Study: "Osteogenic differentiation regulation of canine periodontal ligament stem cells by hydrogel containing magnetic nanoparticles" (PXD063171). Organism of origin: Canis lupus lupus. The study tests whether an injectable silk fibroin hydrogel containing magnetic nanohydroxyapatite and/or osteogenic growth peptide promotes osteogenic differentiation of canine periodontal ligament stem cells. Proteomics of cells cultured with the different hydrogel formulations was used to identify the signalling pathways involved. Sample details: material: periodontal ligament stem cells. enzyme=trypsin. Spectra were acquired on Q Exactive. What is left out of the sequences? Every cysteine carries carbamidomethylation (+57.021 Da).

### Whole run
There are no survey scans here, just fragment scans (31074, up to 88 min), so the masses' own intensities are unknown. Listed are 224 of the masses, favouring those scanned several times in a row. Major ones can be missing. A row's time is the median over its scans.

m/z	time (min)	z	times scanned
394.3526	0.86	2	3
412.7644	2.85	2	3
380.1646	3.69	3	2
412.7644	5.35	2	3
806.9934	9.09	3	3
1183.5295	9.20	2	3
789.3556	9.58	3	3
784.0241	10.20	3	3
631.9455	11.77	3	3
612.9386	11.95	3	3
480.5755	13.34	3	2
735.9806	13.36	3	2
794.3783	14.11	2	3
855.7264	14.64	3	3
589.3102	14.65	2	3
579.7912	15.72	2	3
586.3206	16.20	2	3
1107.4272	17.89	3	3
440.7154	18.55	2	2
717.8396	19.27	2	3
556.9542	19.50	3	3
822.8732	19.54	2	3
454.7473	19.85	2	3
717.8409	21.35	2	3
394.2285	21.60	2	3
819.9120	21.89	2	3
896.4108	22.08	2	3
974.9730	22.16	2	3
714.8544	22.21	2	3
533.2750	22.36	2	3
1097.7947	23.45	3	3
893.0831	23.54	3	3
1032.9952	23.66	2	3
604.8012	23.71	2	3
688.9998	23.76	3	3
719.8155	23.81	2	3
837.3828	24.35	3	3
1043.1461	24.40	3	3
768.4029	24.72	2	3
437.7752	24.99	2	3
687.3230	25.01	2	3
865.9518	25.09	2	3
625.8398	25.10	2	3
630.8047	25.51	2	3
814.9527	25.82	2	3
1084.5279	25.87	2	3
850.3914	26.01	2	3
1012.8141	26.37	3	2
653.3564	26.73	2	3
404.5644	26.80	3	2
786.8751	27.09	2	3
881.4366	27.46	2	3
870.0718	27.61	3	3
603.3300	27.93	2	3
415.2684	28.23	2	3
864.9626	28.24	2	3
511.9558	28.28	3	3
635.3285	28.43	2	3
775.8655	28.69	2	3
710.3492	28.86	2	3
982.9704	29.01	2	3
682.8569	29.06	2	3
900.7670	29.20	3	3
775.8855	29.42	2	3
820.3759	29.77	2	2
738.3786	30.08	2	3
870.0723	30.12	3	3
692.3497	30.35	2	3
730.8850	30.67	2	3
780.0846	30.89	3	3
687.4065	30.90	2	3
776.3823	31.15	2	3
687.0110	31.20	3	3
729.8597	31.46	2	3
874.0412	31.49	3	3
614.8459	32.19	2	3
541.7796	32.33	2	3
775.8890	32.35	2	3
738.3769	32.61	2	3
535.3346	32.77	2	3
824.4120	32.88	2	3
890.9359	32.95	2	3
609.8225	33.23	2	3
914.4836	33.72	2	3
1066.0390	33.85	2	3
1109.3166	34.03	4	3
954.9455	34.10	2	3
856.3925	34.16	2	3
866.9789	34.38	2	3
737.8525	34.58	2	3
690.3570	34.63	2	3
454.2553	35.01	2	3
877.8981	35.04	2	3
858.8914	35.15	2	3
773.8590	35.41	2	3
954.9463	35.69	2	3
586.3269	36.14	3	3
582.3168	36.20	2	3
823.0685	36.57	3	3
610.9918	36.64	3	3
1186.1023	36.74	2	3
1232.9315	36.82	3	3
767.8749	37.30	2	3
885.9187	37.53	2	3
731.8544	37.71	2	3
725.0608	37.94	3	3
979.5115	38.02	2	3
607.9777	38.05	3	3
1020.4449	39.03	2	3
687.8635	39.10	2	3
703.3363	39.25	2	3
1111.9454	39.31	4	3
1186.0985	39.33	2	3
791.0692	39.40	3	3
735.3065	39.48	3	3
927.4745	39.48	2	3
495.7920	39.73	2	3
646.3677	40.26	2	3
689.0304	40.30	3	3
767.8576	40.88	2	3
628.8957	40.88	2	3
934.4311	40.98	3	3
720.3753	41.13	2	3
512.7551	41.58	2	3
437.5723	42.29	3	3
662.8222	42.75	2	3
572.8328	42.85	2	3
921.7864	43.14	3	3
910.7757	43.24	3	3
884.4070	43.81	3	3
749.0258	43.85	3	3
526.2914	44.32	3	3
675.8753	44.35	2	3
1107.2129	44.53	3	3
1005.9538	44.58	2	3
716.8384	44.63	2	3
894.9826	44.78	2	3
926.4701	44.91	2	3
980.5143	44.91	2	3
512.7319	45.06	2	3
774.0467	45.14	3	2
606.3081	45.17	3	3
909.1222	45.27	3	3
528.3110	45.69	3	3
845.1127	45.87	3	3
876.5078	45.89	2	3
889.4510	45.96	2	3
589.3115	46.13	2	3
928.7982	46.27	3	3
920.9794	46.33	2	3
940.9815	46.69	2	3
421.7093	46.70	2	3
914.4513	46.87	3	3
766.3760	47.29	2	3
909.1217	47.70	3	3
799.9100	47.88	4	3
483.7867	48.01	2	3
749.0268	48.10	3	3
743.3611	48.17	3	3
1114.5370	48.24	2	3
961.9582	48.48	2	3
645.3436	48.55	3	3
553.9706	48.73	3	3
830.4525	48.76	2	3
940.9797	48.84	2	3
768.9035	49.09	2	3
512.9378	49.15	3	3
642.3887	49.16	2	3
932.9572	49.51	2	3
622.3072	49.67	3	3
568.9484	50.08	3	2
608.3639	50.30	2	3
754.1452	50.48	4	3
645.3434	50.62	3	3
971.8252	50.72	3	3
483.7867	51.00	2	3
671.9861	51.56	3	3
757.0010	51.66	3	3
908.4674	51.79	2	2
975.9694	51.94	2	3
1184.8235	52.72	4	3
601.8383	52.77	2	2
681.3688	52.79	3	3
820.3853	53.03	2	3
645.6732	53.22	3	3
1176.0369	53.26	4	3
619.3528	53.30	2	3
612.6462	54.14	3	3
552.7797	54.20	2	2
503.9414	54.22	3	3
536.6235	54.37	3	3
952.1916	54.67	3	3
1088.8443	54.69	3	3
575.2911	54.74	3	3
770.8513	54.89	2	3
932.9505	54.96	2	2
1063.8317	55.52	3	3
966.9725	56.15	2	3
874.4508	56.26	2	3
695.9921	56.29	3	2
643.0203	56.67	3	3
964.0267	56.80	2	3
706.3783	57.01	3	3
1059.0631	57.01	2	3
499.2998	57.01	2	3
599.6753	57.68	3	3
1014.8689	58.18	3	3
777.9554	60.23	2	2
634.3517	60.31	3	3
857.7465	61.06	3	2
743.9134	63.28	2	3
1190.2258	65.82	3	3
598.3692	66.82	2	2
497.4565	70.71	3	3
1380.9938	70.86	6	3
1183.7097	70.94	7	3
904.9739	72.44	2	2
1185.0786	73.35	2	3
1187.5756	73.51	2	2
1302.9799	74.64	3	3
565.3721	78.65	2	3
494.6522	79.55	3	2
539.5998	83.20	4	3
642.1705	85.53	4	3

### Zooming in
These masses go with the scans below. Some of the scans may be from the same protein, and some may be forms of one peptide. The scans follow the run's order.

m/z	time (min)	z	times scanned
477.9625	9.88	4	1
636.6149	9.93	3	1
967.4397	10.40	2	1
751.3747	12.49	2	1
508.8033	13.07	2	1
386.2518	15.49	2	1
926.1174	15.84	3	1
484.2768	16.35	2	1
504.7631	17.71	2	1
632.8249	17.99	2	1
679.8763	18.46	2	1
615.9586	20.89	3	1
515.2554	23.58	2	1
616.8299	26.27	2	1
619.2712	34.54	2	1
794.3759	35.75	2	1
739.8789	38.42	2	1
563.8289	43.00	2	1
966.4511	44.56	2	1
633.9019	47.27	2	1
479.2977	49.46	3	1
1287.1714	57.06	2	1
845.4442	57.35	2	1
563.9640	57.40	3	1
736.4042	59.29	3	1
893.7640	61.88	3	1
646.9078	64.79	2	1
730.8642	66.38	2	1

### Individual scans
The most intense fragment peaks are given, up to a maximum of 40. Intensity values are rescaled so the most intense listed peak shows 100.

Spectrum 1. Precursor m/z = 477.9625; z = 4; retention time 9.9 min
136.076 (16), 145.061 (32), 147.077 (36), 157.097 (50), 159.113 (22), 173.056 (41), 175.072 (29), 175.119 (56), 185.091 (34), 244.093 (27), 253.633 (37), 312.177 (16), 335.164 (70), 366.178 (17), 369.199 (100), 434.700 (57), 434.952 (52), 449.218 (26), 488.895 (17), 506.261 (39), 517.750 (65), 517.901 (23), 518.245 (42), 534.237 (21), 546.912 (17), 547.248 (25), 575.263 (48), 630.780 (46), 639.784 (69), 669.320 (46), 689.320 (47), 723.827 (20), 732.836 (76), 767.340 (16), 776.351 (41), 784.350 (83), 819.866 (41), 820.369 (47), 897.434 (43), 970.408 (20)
Peak assignments:
136.076  imm Y
145.061  a2
147.077  int(SS-CO)
157.097  int(PS-CO)
173.056  b2
175.072  int(SS)
175.119  y1
185.091  int(PS)
253.633  y4 2+
312.177  y2
335.164  y5 2+
366.178  int(DHI)
369.199  y3
434.700  y15 4+
434.952  y15 4+ isotope
449.218  y7 2+
488.895  y12 3+
506.261  y4
517.750  y8 2+
517.901  y13 3+
546.912  y14 3+
547.248  y14 3+ isotope
575.263  y9 2+
630.780  y10-H2O 2+
639.784  y10 2+
669.320  y5
689.320  y11 2+
723.827  y12-H2O 2+
732.836  y12 2+
767.340  y13-H2O 2+
776.351  y13 2+
784.350  y6
819.866  y14 2+
820.369  y14 2+ isotope
897.434  y7
Candidates, best first: {"GDPSSSVEDHIDYHGHR via the M+1 peak": "99%"}
Source protein: hyaluronoglucosaminidase (A0A8C0MYV9)

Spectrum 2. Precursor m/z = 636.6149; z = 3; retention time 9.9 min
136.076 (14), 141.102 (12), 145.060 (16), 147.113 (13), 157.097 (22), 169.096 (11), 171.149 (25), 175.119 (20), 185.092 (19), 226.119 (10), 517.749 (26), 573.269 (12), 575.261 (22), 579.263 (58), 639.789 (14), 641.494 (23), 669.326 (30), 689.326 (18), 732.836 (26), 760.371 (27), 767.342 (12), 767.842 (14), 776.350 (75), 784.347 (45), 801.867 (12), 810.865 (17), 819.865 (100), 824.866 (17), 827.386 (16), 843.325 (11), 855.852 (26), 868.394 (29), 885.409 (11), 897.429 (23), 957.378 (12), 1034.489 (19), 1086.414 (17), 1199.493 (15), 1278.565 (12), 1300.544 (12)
Peak assignments:
136.076  imm Y
145.060  a2
157.097  int(PS-CO)
175.119  y1
185.092  int(PS)
517.749  y8 2+
575.261  y9 2+
579.263  y15 3+
639.789  y10 2+
669.326  y5
689.326  y11 2+
732.836  y12 2+
767.342  y13-H2O 2+
767.842  y13-NH3 2+
776.350  y13 2+
784.347  y6
810.865  y14-H2O 2+
819.865  y14 2+
868.394  y15 2+
897.429  y7
1034.489  y8
1278.565  y10
Candidates, best first: {"GDPSSSVEDHIDYHGHR": "99%"}
Source protein: hyaluronoglucosaminidase (A0A8C0MYV9)

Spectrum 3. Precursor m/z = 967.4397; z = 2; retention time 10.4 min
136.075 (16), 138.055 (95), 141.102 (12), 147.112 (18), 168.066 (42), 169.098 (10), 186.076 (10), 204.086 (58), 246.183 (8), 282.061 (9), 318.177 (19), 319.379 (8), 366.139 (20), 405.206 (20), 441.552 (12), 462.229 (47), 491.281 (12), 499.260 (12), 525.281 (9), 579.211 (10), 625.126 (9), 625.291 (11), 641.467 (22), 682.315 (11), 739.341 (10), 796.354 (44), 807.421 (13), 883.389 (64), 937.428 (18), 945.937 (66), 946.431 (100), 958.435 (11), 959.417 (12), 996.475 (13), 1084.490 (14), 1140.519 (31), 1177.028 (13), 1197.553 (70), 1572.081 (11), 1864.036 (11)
Peak assignments: none
Candidates, best first: unknown

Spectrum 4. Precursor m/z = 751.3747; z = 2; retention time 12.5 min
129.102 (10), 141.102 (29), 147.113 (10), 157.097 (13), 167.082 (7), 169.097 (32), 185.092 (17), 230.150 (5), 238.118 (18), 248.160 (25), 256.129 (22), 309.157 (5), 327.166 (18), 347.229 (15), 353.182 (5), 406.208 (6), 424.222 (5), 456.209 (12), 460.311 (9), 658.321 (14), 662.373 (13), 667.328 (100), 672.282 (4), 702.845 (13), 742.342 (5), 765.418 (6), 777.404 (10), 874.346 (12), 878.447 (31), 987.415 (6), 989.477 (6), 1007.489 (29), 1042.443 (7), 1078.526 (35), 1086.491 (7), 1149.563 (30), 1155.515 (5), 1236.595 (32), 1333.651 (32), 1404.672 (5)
Peak assignments:
129.102  y1-H2O
141.102  a2
147.113  y1
157.097  int(PS-CO)
167.082  int(PS-H2O)
169.097  b2
185.092  int(PS)
230.150  y2-H2O
238.118  int(APS-H2O)
248.160  y2
256.129  int(APS)
327.166  int(APSA)
347.229  y3
353.182  b4
406.208  b5-H2O
424.222  b5
456.209  int(PSAAE)
460.311  y4
658.321  y13-H2O 2+
662.373  y6
667.328  y13 2+
702.845  y14 2+
777.404  y7
878.447  y8
989.477  y9-H2O
1007.489  y9
1078.526  y10
1149.563  y11
1155.515  b12
1236.595  y12
1333.651  y13
Candidates, best first: {"PAPSAAETDSDIVTK": "99%"}
Source protein: Tax1 binding protein 1 (TAX1BP1, A0A8I3RZI9)

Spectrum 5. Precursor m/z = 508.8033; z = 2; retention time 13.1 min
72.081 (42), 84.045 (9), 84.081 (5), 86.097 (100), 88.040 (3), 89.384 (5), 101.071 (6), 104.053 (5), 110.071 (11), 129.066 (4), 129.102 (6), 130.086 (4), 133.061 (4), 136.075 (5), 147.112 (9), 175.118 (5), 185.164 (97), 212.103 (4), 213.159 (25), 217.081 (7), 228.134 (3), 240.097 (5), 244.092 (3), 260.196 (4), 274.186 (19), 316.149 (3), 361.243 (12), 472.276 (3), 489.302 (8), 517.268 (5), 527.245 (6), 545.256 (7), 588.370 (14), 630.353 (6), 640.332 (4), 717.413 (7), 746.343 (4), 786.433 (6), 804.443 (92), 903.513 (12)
Peak assignments:
72.081  imm V
84.045  imm E-H2O
84.081  imm K-NH3
86.097  imm L/I
101.071  imm Q
129.102  y1-H2O
130.086  y1-NH3
147.112  y1
185.164  a2
213.159  b2
217.081  int(SE)
228.134  int(VQ)
260.196  y2
316.149  int(VSE)
361.243  y3
472.276  y4-NH3
489.302  y4
588.370  y5
717.413  y6
786.433  y7-H2O
804.443  y7
903.513  y8
Candidates, best first: {"LVSEVQTLK": "99%"}
Source protein: Tax1 binding protein 1 (TAX1BP1, A0A8I3RZI9)

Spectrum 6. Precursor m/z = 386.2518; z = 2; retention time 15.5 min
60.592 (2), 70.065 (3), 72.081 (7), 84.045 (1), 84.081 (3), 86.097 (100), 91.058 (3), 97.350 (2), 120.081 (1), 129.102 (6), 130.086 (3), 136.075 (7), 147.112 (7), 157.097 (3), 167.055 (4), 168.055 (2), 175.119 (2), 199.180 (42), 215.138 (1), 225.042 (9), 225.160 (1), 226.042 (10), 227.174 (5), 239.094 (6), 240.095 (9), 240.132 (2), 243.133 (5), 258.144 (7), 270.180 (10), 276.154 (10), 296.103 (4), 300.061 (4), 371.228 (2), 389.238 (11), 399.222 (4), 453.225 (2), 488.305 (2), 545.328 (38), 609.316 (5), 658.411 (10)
Peak assignments:
72.081  imm V
84.045  imm E-H2O
84.081  imm K-NH3
86.097  imm L/I
129.102  y1-H2O
130.086  y1-NH3
147.112  y1
157.097  int(GV)
199.180  a2
215.138  int(LE-CO)
227.174  b2
243.133  int(LE)
258.144  y2-H2O
270.180  int(IGV)
276.154  y2
371.228  y3-H2O
389.238  y3
399.222  int(GVLE)
488.305  y4
545.328  y5
658.411  y6
Candidates, best first: {"LIGVLEK": "99%"}
Source protein: Tax1 binding protein 1 (TAX1BP1, A0A8I3RZI9)

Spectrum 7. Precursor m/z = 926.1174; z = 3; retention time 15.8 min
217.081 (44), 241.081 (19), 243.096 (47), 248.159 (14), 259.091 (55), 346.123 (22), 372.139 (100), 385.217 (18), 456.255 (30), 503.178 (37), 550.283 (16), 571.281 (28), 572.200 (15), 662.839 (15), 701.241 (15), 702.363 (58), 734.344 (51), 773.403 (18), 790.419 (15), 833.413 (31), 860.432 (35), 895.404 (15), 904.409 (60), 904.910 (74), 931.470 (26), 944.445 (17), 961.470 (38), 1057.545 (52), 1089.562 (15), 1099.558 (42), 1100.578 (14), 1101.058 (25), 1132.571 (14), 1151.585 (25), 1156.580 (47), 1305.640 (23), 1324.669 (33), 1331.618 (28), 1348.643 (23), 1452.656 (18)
Peak assignments:
217.081  b2
346.123  b3
550.283  y11 2+
662.839  y14 2+
702.363  y6
773.403  y7
860.432  y8
931.470  y9
1057.545  y21 2+
1099.558  y11
1101.058  y22 2+
1151.585  y23 2+
1156.580  y12
1324.669  y14
1452.656  b13
Candidates, best first: {"SEEETSPLVTHQNPAGPAASAPELESK": "90%"}
Source protein: Amino acid transporter (SLC1A4, A0A8C0Q4G4)

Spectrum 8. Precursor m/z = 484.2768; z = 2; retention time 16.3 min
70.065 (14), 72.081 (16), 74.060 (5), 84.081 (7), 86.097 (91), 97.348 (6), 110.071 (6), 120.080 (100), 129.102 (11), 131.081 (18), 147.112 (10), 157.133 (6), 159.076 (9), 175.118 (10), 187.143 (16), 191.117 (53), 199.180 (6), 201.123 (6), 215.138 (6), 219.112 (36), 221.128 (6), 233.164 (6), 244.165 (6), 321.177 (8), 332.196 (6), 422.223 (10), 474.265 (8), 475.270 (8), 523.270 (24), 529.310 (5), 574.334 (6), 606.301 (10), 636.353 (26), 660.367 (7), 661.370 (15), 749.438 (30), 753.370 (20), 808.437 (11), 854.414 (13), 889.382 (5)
Peak assignments:
74.060  imm T
84.081  imm K-NH3
86.097  imm L/I
120.080  imm F
129.102  y1-H2O
147.112  y1
187.143  int(LT-CO)
191.117  a2
215.138  int(LT)
219.112  b2
321.177  y3
332.196  b3
422.223  y4
475.270  p-H2O 2+
523.270  y5
636.353  y6
749.438  y7
Candidates, best first: {"AFLLTTSSK": "99%"}
Source protein: Tax1 binding protein 1 (TAX1BP1, A0A8I3RZI9)

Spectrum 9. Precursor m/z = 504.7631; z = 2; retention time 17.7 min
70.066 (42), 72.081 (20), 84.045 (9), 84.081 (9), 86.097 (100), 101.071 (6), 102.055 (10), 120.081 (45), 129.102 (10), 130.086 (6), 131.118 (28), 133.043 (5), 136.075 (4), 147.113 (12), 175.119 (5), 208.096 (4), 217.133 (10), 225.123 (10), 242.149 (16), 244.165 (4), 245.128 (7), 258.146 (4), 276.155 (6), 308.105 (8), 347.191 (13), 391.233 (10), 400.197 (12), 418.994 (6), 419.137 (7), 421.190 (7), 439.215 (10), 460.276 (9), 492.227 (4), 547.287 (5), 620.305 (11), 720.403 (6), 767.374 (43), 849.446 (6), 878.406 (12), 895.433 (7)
Peak assignments:
84.045  imm E-H2O
84.081  imm K-NH3
86.097  imm L/I
101.071  imm Q
102.055  imm E
120.081  imm F
129.102  y1-H2O
130.086  y1-NH3
133.043  imm C(cam)
147.113  y1
225.123  b2-NH3
242.149  b2
258.146  y2-H2O
276.155  y2
308.105  int(FC)
347.191  y3
421.190  int(FCL)
439.215  y7-H2O 2+
460.276  y4
492.227  int(FCLA)
620.305  y5
767.374  y6
878.406  y7-NH3
895.433  y7
Candidates, best first: {"LQFCLAEK": "99%"}
Source protein: Tax1 binding protein 1 (TAX1BP1, A0A8I3RZI9)

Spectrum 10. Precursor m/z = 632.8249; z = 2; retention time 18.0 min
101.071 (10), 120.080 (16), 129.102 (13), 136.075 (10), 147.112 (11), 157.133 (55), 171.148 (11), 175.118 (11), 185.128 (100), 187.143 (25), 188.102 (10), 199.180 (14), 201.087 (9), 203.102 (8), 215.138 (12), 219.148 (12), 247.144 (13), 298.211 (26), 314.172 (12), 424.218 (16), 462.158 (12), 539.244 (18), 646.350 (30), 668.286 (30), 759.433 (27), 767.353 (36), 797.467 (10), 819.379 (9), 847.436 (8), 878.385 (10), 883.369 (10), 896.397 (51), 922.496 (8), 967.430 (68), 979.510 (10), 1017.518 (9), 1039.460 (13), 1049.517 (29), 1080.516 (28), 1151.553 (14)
Peak assignments:
129.102  y1-H2O
136.075  imm Y
147.112  y1
157.133  a2
185.128  b2
201.087  int(AE)
298.211  b3
314.172  int(LAE)
424.218  y3
539.244  y4
668.286  y5
767.353  y6
878.385  y7-H2O
896.397  y7
967.430  y8
1080.516  y9
1151.553  y10
Candidates, best first: {"LALAEVEDNYK": "99%"}
Source protein: Tax1 binding protein 1 (TAX1BP1, A0A8I3RZI9)

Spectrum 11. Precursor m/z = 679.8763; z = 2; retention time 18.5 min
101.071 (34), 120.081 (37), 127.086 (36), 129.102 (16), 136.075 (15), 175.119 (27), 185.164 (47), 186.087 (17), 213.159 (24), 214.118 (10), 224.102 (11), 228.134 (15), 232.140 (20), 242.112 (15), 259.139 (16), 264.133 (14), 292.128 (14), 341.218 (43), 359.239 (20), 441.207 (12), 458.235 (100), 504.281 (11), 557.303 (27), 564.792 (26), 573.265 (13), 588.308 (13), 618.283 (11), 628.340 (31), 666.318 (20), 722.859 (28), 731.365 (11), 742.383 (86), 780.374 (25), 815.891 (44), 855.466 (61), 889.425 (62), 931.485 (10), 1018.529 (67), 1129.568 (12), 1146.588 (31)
Peak assignments:
101.071  imm Q
136.075  imm Y
175.119  y1
185.164  a2
186.087  int(NA)
213.159  b2
228.134  int(VQ)
232.140  y2
264.133  int(QY-CO)
292.128  int(QY)
341.218  b3
441.207  y4-NH3
458.235  y4
504.281  b4
557.303  y5
564.792  y10-H2O 2+
628.340  y6
742.383  y7
855.466  y8
1018.529  y9
1129.568  y10-NH3
1146.588  y10
Candidates, best first: {"LVQYLNAVPEGR": "99%"}
Source protein: hyaluronoglucosaminidase (A0A8C0MYV9)

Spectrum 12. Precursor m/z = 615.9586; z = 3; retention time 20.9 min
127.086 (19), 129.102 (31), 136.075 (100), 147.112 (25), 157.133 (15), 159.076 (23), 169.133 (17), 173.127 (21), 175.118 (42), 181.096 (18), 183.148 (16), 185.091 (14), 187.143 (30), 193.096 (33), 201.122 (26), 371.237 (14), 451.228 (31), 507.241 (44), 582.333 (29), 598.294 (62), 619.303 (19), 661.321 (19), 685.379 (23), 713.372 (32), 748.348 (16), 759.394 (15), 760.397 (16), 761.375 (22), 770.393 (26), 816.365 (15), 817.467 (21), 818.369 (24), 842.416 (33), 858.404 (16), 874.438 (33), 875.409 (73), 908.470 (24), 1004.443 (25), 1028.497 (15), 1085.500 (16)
Peak assignments:
136.075  imm Y
175.118  y1
187.143  a2
371.237  b3
451.228  y3
582.333  b6
598.294  y4
685.379  a7
713.372  b7
816.365  y14 2+
842.416  b8
875.409  y7
1004.443  y8
1085.500  b11
Candidates, best first: {"TLRPGGMEEGGYFFER": "99%"}
Source protein: hyaluronoglucosaminidase (A0A8C0MYV9)

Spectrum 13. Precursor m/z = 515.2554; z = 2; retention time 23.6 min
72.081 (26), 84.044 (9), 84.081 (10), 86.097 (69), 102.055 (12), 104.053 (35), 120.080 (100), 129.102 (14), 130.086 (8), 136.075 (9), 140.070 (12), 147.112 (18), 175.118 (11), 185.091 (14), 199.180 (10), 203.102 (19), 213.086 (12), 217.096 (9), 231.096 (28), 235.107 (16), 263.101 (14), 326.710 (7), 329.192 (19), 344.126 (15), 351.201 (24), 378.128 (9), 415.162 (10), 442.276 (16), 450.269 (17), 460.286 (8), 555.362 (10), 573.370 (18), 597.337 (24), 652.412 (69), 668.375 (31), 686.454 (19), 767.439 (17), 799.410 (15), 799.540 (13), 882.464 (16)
Peak assignments:
72.081  imm V
84.044  imm E-H2O
84.081  imm K-NH3
102.055  a1
104.053  imm M
120.080  imm F
129.102  y1-H2O
130.086  y1-NH3
147.112  y1
203.102  a2
213.086  b2-H2O
231.096  b2
344.126  b3-H2O
351.201  y3
415.162  b4-H2O
450.269  y4
597.337  y5
668.375  y6
799.410  y7
Candidates, best first: {"ETMAFVGFK": "99%"}
Source protein: hyaluronoglucosaminidase (A0A8C0MYV9)
Another precursor seems to contribute: FDDPLLGPR, charge 2, m/z 515.27; its peaks: y1 175.118, b2 263.101, y3 329.192, b3 378.128, y4 442.276, y5 555.362, y6 652.412, y7 767.439, y8 882.464

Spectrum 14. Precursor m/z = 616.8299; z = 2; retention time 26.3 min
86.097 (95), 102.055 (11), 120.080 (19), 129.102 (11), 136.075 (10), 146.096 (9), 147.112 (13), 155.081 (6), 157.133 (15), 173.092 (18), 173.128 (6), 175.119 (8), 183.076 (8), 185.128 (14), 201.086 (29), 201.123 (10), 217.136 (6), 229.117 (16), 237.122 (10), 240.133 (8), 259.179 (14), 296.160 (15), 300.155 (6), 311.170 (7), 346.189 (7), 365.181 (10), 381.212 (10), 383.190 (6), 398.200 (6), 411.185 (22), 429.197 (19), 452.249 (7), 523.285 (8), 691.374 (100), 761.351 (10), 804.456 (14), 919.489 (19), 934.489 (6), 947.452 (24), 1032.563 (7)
Peak assignments:
86.097  imm L/I
102.055  a1
120.080  imm F
129.102  y1-H2O
147.112  y1
157.133  int(AL-CO)
173.092  a2
183.076  b2-H2O
185.128  int(AL)
201.086  b2
201.123  int(LD-CO)
229.117  int(LD)
240.133  int(PAA)
296.160  b3-H2O
300.155  int(ALD)
311.170  int(PAAA)
346.189  y7 2+
381.212  y3
398.200  int(PAAAS)
411.185  b4-H2O
429.197  b4
452.249  y4
523.285  y5
691.374  y7
804.456  y8
919.489  y9
1032.563  y10
Candidates, best first: {"EALDIPAAASFK": "99%"}
Source protein: Bifunctional purine biosynthesis protein ATIC (ATIC, A0A8I3PLT1)

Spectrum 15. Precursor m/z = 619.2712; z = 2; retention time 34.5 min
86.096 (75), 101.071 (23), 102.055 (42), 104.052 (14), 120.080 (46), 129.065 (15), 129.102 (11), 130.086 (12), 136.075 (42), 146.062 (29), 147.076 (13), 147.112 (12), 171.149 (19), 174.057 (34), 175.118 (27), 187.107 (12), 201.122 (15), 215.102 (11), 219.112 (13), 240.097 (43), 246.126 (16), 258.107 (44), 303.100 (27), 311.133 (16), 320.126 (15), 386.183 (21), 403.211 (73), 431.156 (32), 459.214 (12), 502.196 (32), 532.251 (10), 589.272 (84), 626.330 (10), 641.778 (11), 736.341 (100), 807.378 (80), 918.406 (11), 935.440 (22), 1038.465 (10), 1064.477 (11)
Peak assignments:
101.071  imm Q
102.055  imm E
104.052  imm M
120.080  imm F
146.062  a1
174.057  b1
175.118  y1
219.112  int(AF)
240.097  int(EQ-H2O)
258.107  int(EQ)
303.100  b2
386.183  y3-NH3
403.211  y3
431.156  b3
459.214  y8-H2O 2+
502.196  b4
532.251  y4
589.272  y5
736.341  y6
807.378  y7
918.406  y8-NH3
935.440  y8
1064.477  y9
Candidates, best first: {"[Acetyl]-MEQAFGEPMR": "99%"}
Source protein: Sterol-4-alpha-carboxylate 3-dehydrogenase, decarboxylating (A0A8C0YZ93)

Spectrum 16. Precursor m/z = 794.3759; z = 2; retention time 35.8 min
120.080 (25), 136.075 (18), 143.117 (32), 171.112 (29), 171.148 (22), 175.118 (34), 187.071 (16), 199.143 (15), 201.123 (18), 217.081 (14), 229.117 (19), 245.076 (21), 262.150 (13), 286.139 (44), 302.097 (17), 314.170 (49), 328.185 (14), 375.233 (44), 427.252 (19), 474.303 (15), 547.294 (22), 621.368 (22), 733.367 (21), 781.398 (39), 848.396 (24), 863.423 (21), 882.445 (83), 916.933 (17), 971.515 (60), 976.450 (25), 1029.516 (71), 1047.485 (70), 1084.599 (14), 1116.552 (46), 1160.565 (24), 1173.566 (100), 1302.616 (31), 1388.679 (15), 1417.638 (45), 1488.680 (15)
Peak assignments:
120.080  imm F
143.117  a2
171.112  b2
175.118  y1
187.071  int(AD)
201.123  int(SI)
217.081  int(DE-CO)
245.076  int(DE)
286.139  b3
302.097  int(DEG)
375.233  y3
474.303  y4
621.368  y5
781.398  y6
882.445  y7
1029.516  y8
1116.552  y9
1173.566  y10
1302.616  y11
1417.638  y12
1488.680  y13
Candidates, best first: {"VADEGSFTCFVSIR": "99%"}
Source protein: CD276 antigen (CD276, A0A8I3PUN9)

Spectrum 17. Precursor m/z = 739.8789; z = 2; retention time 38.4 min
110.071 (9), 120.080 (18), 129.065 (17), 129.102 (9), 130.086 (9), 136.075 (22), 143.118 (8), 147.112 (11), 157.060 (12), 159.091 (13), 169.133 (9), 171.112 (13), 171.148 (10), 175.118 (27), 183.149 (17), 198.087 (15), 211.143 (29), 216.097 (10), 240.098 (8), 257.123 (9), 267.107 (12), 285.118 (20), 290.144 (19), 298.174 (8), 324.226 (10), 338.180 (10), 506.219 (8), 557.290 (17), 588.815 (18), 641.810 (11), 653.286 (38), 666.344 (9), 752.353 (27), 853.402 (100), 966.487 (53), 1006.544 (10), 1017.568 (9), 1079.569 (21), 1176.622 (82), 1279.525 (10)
Peak assignments:
120.080  imm F
129.065  b2
175.118  y1
183.149  int(PL-CO)
198.087  b3-H2O
211.143  int(PL)
216.097  b3
285.118  b4-H2O
290.144  y2
298.174  int(SPL)
324.226  int(PLI)
506.219  y4
588.815  y10 2+
653.286  y5
752.353  y6
853.402  y7
966.487  y8
1079.569  y9
1176.622  y10
Candidates, best first: {"GASSPLITVFTDDR": "99%"}
Source protein: Prealbumin-like fold domain-containing protein (LOC489992, A0A8C0RMM5)

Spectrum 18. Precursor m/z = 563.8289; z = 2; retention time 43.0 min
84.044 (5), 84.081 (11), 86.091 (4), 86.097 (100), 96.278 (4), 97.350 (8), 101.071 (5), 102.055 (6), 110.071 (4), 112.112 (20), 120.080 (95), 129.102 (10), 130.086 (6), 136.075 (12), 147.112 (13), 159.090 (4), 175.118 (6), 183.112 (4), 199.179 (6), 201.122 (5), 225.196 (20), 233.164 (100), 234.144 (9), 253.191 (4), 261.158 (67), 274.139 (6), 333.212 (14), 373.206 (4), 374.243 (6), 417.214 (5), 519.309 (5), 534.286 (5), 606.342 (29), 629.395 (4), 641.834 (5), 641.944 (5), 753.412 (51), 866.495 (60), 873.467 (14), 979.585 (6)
Peak assignments:
84.081  imm K-NH3
86.097  imm L/I
120.080  imm F
129.102  y1-H2O
130.086  y1-NH3
147.112  y1
233.164  a2
234.144  y2
261.158  b2
274.139  int(SSV)
333.212  y3
373.206  int(SSVV)
374.243  b3
519.309  y5
606.342  y6
753.412  y7
866.495  y8
979.585  y9
Candidates, best first: {"FLLFSSVVSK": "99%"}
Source protein: Prealbumin-like fold domain-containing protein (LOC489992, A0A8C0RMM5)

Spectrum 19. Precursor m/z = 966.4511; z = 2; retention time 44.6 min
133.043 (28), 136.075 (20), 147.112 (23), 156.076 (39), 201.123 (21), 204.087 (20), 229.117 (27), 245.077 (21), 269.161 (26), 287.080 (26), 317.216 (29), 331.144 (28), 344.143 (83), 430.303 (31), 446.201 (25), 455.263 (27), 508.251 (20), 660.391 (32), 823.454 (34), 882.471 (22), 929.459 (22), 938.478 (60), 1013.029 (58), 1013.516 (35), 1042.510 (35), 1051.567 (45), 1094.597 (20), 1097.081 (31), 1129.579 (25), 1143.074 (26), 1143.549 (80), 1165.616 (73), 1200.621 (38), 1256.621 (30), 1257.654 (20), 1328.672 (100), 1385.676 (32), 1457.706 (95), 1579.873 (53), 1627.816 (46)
Peak assignments:
133.043  imm C(cam)
136.075  imm Y
147.112  y1
201.123  int(LD-CO)
229.117  int(LD)
287.080  b3-H2O
317.216  y3
331.144  int(CGL)
430.303  y4
660.391  y6
823.454  y7
938.478  y8
1051.567  y9
1165.616  y10
1328.672  y11
1457.706  y12
1627.816  y14
Candidates, best first: {"GSCGLEYNLDYTELGLK": "90%"}
Source protein: Store-operated calcium entry-associated regulatory factor (A0A8C0Q1C1)

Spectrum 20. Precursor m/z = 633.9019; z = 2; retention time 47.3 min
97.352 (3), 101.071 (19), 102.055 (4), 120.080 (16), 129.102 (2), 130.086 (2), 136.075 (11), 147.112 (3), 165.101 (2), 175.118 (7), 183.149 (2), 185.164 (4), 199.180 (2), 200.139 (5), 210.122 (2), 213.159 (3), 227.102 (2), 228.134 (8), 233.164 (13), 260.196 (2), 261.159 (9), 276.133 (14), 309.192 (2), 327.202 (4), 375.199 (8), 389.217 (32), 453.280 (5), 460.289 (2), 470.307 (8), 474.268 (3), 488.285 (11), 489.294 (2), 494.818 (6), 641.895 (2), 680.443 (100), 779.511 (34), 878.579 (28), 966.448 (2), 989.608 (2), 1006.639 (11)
Peak assignments:
101.071  imm Q
120.080  imm F
175.118  y1
200.139  int(QV-CO)
228.134  int(QV)
233.164  a2
261.159  b2
276.133  int(FQ)
327.202  int(QVV)
375.199  int(FQV)
389.217  b3
453.280  y4-NH3
460.289  a4
470.307  y4
474.268  int(FQVV)
488.285  b4
680.443  y6
779.511  y7
878.579  y8
989.608  y9-NH3
1006.639  y9
Candidates, best first: {"IFQVVPIPVVR": "99%"}
Source protein: hyaluronoglucosaminidase (A0A8C0MYV9)

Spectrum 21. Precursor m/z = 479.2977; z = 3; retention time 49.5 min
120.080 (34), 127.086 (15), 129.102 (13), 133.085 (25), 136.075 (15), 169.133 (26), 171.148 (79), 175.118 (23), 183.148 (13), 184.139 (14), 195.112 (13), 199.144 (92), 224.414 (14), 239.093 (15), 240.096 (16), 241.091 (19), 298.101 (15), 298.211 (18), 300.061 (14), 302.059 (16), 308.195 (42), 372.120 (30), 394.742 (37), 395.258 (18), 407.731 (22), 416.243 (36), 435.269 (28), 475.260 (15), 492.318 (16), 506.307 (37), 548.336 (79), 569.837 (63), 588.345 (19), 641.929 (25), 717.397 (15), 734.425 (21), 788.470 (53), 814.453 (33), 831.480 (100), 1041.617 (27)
Peak assignments:
120.080  imm F
171.148  a2
175.118  y1
195.112  int(PP)
199.144  b2
298.211  b3
308.195  int(PPL)
407.731  y7-NH3 2+
416.243  y7 2+
435.269  y3
492.318  b5
506.307  y4
569.837  y10 2+
717.397  y6-NH3
734.425  y6
814.453  y7-NH3
831.480  y7
1041.617  y9
Candidates, best first: {"VVVPPLPGK[Carbamyl]AFLR": "90%"}
Source protein: Sorting nexin 3 (SNX3, A0A8P0P9L2)

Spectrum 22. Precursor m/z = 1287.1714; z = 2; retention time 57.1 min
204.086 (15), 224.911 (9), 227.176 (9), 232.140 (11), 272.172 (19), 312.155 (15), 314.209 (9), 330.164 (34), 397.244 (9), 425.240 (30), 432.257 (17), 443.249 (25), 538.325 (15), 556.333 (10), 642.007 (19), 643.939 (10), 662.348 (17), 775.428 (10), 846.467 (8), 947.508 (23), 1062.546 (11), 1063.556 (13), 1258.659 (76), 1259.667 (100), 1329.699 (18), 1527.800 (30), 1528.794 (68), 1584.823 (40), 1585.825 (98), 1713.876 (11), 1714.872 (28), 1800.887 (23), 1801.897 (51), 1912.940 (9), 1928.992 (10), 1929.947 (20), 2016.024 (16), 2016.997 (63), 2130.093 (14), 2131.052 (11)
Peak assignments: none
Candidates, best first: no reliable match

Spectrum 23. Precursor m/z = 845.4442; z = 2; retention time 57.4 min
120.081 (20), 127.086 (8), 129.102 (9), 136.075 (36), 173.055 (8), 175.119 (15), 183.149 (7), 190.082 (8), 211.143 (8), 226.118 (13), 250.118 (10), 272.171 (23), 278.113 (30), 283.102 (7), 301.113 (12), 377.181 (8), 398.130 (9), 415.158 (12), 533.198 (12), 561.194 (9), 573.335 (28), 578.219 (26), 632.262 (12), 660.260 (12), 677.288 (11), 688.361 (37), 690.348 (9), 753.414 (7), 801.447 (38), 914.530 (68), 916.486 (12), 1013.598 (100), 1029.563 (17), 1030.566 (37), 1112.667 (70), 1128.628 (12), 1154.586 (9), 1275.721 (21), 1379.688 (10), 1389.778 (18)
Peak assignments:
136.075  imm Y
173.055  b2
175.119  y1
183.149  int(LP-CO)
211.143  int(LP)
250.118  int(NY-CO)
272.171  y2
278.113  int(NY)
283.102  b3-H2O
301.113  b3
377.181  int(NYV)
398.130  b4-NH3
415.158  b4
561.194  b5-NH3
573.335  y5
578.219  b5
660.260  b6-NH3
677.288  b6
688.361  y6
801.447  y7
914.530  y8
1013.598  y9
1112.667  y10
1275.721  y11
1389.778  y12
Candidates, best first: {"DGQNYVVLLDSTLPR": "99%"}
Source protein: Prealbumin-like fold domain-containing protein (LOC489992, A0A8C0RMM5)

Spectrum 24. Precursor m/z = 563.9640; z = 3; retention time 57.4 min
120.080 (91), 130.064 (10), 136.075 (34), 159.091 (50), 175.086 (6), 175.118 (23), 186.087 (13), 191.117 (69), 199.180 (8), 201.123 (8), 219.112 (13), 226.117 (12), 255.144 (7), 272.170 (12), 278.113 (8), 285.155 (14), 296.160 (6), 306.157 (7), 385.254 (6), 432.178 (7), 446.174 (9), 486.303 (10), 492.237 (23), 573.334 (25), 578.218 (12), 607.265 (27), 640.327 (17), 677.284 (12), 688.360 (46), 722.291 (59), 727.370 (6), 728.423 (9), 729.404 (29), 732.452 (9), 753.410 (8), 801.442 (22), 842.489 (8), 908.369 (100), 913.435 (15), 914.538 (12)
Same neutral mass as scan 23, at another charge and at about the same time. Recurring here: that scan's b5, b6, y1, y2, y5, y6, y7 and y8.
Peak assignments:
136.075  imm Y
175.118  y1
255.144  y2-NH3
272.170  y2
385.254  y3
486.303  y4
573.334  y5
578.218  b5
677.284  b6
688.360  y6
801.442  y7
914.538  y8
Candidates, best first: {"DGQNYVVLLDSTLPR": "99%"}
Source protein: Prealbumin-like fold domain-containing protein (LOC489992, A0A8C0RMM5)

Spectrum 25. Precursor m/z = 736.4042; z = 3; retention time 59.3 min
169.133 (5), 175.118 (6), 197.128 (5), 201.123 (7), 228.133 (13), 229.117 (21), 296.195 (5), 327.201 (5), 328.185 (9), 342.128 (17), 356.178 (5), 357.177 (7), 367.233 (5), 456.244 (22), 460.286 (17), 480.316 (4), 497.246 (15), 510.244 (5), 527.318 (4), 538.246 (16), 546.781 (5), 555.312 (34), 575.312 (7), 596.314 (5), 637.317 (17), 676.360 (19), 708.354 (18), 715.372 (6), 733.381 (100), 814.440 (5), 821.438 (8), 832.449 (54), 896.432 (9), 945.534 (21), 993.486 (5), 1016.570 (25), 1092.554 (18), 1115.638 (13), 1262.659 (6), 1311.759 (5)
Peak assignments:
169.133  int(VP-CO)
175.118  y1
197.128  int(VP)
201.123  a2
228.133  int(VQ)
229.117  b2
296.195  int(PVV)
327.201  int(VQV)
328.185  b3
342.128  int(PED)
357.177  int(EVQ)
367.233  int(PVVA)
456.244  b4
460.286  y4
480.316  int(PVVAL)
527.318  a5
538.246  int(PEDPV)
555.312  b5
575.312  y5
637.317  int(PEDPVV)
676.360  y6
715.372  y7-H2O
733.381  y7
814.440  y8-H2O
832.449  y8
896.432  b8
945.534  y9
993.486  b9
1016.570  y10
1092.554  b10
1115.638  y11
1262.659  b12
1311.759  y13
Candidates, best first: {"VEVQVPEDPVVALVGTDATLR": "99%"}
Source protein: CD276 antigen (CD276, A0A8I3PUN9)

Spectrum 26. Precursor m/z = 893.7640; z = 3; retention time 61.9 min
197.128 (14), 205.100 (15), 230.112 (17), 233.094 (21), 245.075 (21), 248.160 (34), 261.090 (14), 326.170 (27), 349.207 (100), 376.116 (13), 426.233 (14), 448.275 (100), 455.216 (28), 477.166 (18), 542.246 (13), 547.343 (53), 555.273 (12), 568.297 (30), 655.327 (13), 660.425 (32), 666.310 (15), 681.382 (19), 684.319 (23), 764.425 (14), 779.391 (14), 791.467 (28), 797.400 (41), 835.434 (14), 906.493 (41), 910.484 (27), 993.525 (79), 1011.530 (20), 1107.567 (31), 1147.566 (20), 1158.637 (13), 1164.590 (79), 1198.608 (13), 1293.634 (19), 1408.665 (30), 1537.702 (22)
Peak assignments:
197.128  int(PV)
205.100  int(TM-CO)
230.112  b3
233.094  int(TM)
245.075  int(ED)
248.160  y2
261.090  int(ME)
326.170  int(PVE)
349.207  y3
376.116  int(MED)
426.233  b5
448.275  y4
477.166  int(TMED)
547.343  y5
555.273  b6
568.297  int(PVEEL)
660.425  y6
666.310  b7-H2O
681.382  int(PVEELL)
684.319  b7
779.391  b8-H2O
791.467  y7
797.400  b8
906.493  y8
910.484  b9
993.525  y9
1011.530  b10
1107.567  y10
1147.566  y11-NH3
1164.590  y11
1293.634  y12
1408.665  y13
1537.702  y14
Candidates, best first: {"AASPVEELLTMEDEGNSDMLVVTTK": "99%"}
Source protein: Tax1 binding protein 1 (TAX1BP1, A0A8I3RZI9)

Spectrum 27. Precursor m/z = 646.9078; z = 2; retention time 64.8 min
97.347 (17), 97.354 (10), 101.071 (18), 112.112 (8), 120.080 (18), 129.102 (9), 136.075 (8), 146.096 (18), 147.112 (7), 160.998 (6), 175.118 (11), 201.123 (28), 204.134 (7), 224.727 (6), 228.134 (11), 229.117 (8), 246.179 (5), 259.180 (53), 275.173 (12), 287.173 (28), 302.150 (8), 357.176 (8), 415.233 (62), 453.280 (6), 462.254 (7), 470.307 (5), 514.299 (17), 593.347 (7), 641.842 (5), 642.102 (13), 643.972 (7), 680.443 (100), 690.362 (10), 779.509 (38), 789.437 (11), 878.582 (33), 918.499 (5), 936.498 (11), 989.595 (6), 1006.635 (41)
Compared with scan 20, the neutral mass is about 26.01 Da heavier. Shared peaks include that scan's y1, y4, y6, y7, y8 and y9. Moved by the same mass: that scan's b2 to 287.173, b3 to 415.233, b4 to 514.299.
Peak assignments:
101.071  imm Q
112.112  a1
120.080  imm F
175.118  y1
228.134  int(QV)
259.180  a2
287.173  b2
415.233  b3
453.280  y4-NH3
470.307  y4
514.299  b4
680.443  y6
779.509  y7
878.582  y8
1006.635  y9
Candidates, best first: {"[Delta:H(2)C(2)]-IFQVVPIPVVR": "80%"}
Source protein: hyaluronoglucosaminidase (A0A8C0MYV9), if the peptide is right

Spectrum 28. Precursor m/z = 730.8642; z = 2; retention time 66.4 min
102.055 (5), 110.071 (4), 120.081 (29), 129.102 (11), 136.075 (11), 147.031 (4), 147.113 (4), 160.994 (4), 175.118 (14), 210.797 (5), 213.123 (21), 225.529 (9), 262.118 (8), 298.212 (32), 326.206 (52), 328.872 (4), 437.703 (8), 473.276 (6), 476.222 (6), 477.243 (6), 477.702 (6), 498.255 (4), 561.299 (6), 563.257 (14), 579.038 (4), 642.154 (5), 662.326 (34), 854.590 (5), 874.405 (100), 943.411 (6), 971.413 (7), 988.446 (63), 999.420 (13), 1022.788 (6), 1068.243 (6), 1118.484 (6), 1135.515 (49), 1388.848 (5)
Peak assignments:
120.081  imm F
175.118  y1
213.123  b2
262.118  int(FN)
298.212  a3
326.206  b3
437.703  y7 2+
473.276  b4
476.222  y3
563.257  y4
662.326  y5
874.405  y7
971.413  y8-NH3
988.446  y8
1118.484  y9-NH3
1135.515  y9
Candidates, best first: {"[Formyl]-LALFNPDVSWDR": "90%"}
Source protein: Cytochrome c oxidase subunit NDUFA4 (NDUFA4, A0A8C0NZR2)

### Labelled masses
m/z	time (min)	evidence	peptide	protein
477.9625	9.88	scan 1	GDPSSSVEDHIDYHGHR via the M+1 peak	hyaluronoglucosaminidase (A0A8C0MYV9)
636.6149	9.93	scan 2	GDPSSSVEDHIDYHGHR	hyaluronoglucosaminidase (A0A8C0MYV9)
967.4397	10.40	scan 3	unknown	-
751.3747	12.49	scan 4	PAPSAAETDSDIVTK	TAX1BP1
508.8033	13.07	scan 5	LVSEVQTLK	TAX1BP1
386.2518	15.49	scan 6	LIGVLEK	TAX1BP1
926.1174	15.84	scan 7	SEEETSPLVTHQNPAGPAASAPELESK	SLC1A4
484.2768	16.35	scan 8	AFLLTTSSK	TAX1BP1
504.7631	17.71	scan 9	LQFCLAEK	TAX1BP1
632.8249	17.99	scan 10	LALAEVEDNYK	TAX1BP1
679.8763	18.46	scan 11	LVQYLNAVPEGR	hyaluronoglucosaminidase (A0A8C0MYV9)
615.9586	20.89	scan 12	TLRPGGMEEGGYFFER	hyaluronoglucosaminidase (A0A8C0MYV9)
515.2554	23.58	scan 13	ETMAFVGFK	hyaluronoglucosaminidase (A0A8C0MYV9)
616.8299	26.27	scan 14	EALDIPAAASFK	ATIC
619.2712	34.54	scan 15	[Acetyl]-MEQAFGEPMR	Sterol-4-alpha-carboxylate 3-dehydrogenase, decarboxylating (A0A8C0YZ93)
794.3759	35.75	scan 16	VADEGSFTCFVSIR	CD276
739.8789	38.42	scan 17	GASSPLITVFTDDR	Prealbumin-like fold domain-containing protein (A0A8C0RMM5)
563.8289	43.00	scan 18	FLLFSSVVSK	Prealbumin-like fold domain-containing protein (A0A8C0RMM5)
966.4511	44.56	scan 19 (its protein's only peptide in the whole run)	GSCGLEYNLDYTELGLK	Store-operated calcium entry-associated regulatory factor (A0A8C0Q1C1) (rests on one peptide)
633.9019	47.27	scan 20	IFQVVPIPVVR	hyaluronoglucosaminidase (A0A8C0MYV9)
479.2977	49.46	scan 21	VVVPPLPGK[Carbamyl]AFLR	SNX3
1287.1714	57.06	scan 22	unknown	-
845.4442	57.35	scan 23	DGQNYVVLLDSTLPR	Prealbumin-like fold domain-containing protein (A0A8C0RMM5)
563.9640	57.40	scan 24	DGQNYVVLLDSTLPR	Prealbumin-like fold domain-containing protein (A0A8C0RMM5)
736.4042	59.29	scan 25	VEVQVPEDPVVALVGTDATLR	CD276
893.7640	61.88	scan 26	AASPVEELLTMEDEGNSDMLVVTTK	TAX1BP1
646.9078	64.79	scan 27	[Delta:H(2)C(2)]-IFQVVPIPVVR (uncertain)	hyaluronoglucosaminidase (A0A8C0MYV9), if the peptide is right
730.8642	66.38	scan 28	[Formyl]-LALFNPDVSWDR	NDUFA4

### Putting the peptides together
- Scans 1, 2, 11, 12, 13 and 20: 5 peptides of hyaluronoglucosaminidase (A0A8C0MYV9). These scans cover residues 401-416, 453-464, 510-526, 1484-1492 and 1511-1521 of its 1525 residues. Scan 27 may belong here too.
- Scans 4, 5, 6, 8, 9, 10 and 26: 7 peptides of Tax1 binding protein 1 (TAX1BP1, A0A8I3RZI9). These scans cover residues 122-146, 167-173, 297-305, 325-332, 338-346, 506-520 and 577-587 of its 917 residues.
- Scans 16 and 25: 2 peptides of CD276 antigen (CD276, A0A8I3PUN9). These scans cover residues 433-453 and 518-531 of its 938 residues.
- Scans 17, 18, 23 and 24: 3 peptides of Prealbumin-like fold domain-containing protein (LOC489992, A0A8C0RMM5). These scans cover residues 238-247, 825-838 and 1109-1123 of its 1236 residues.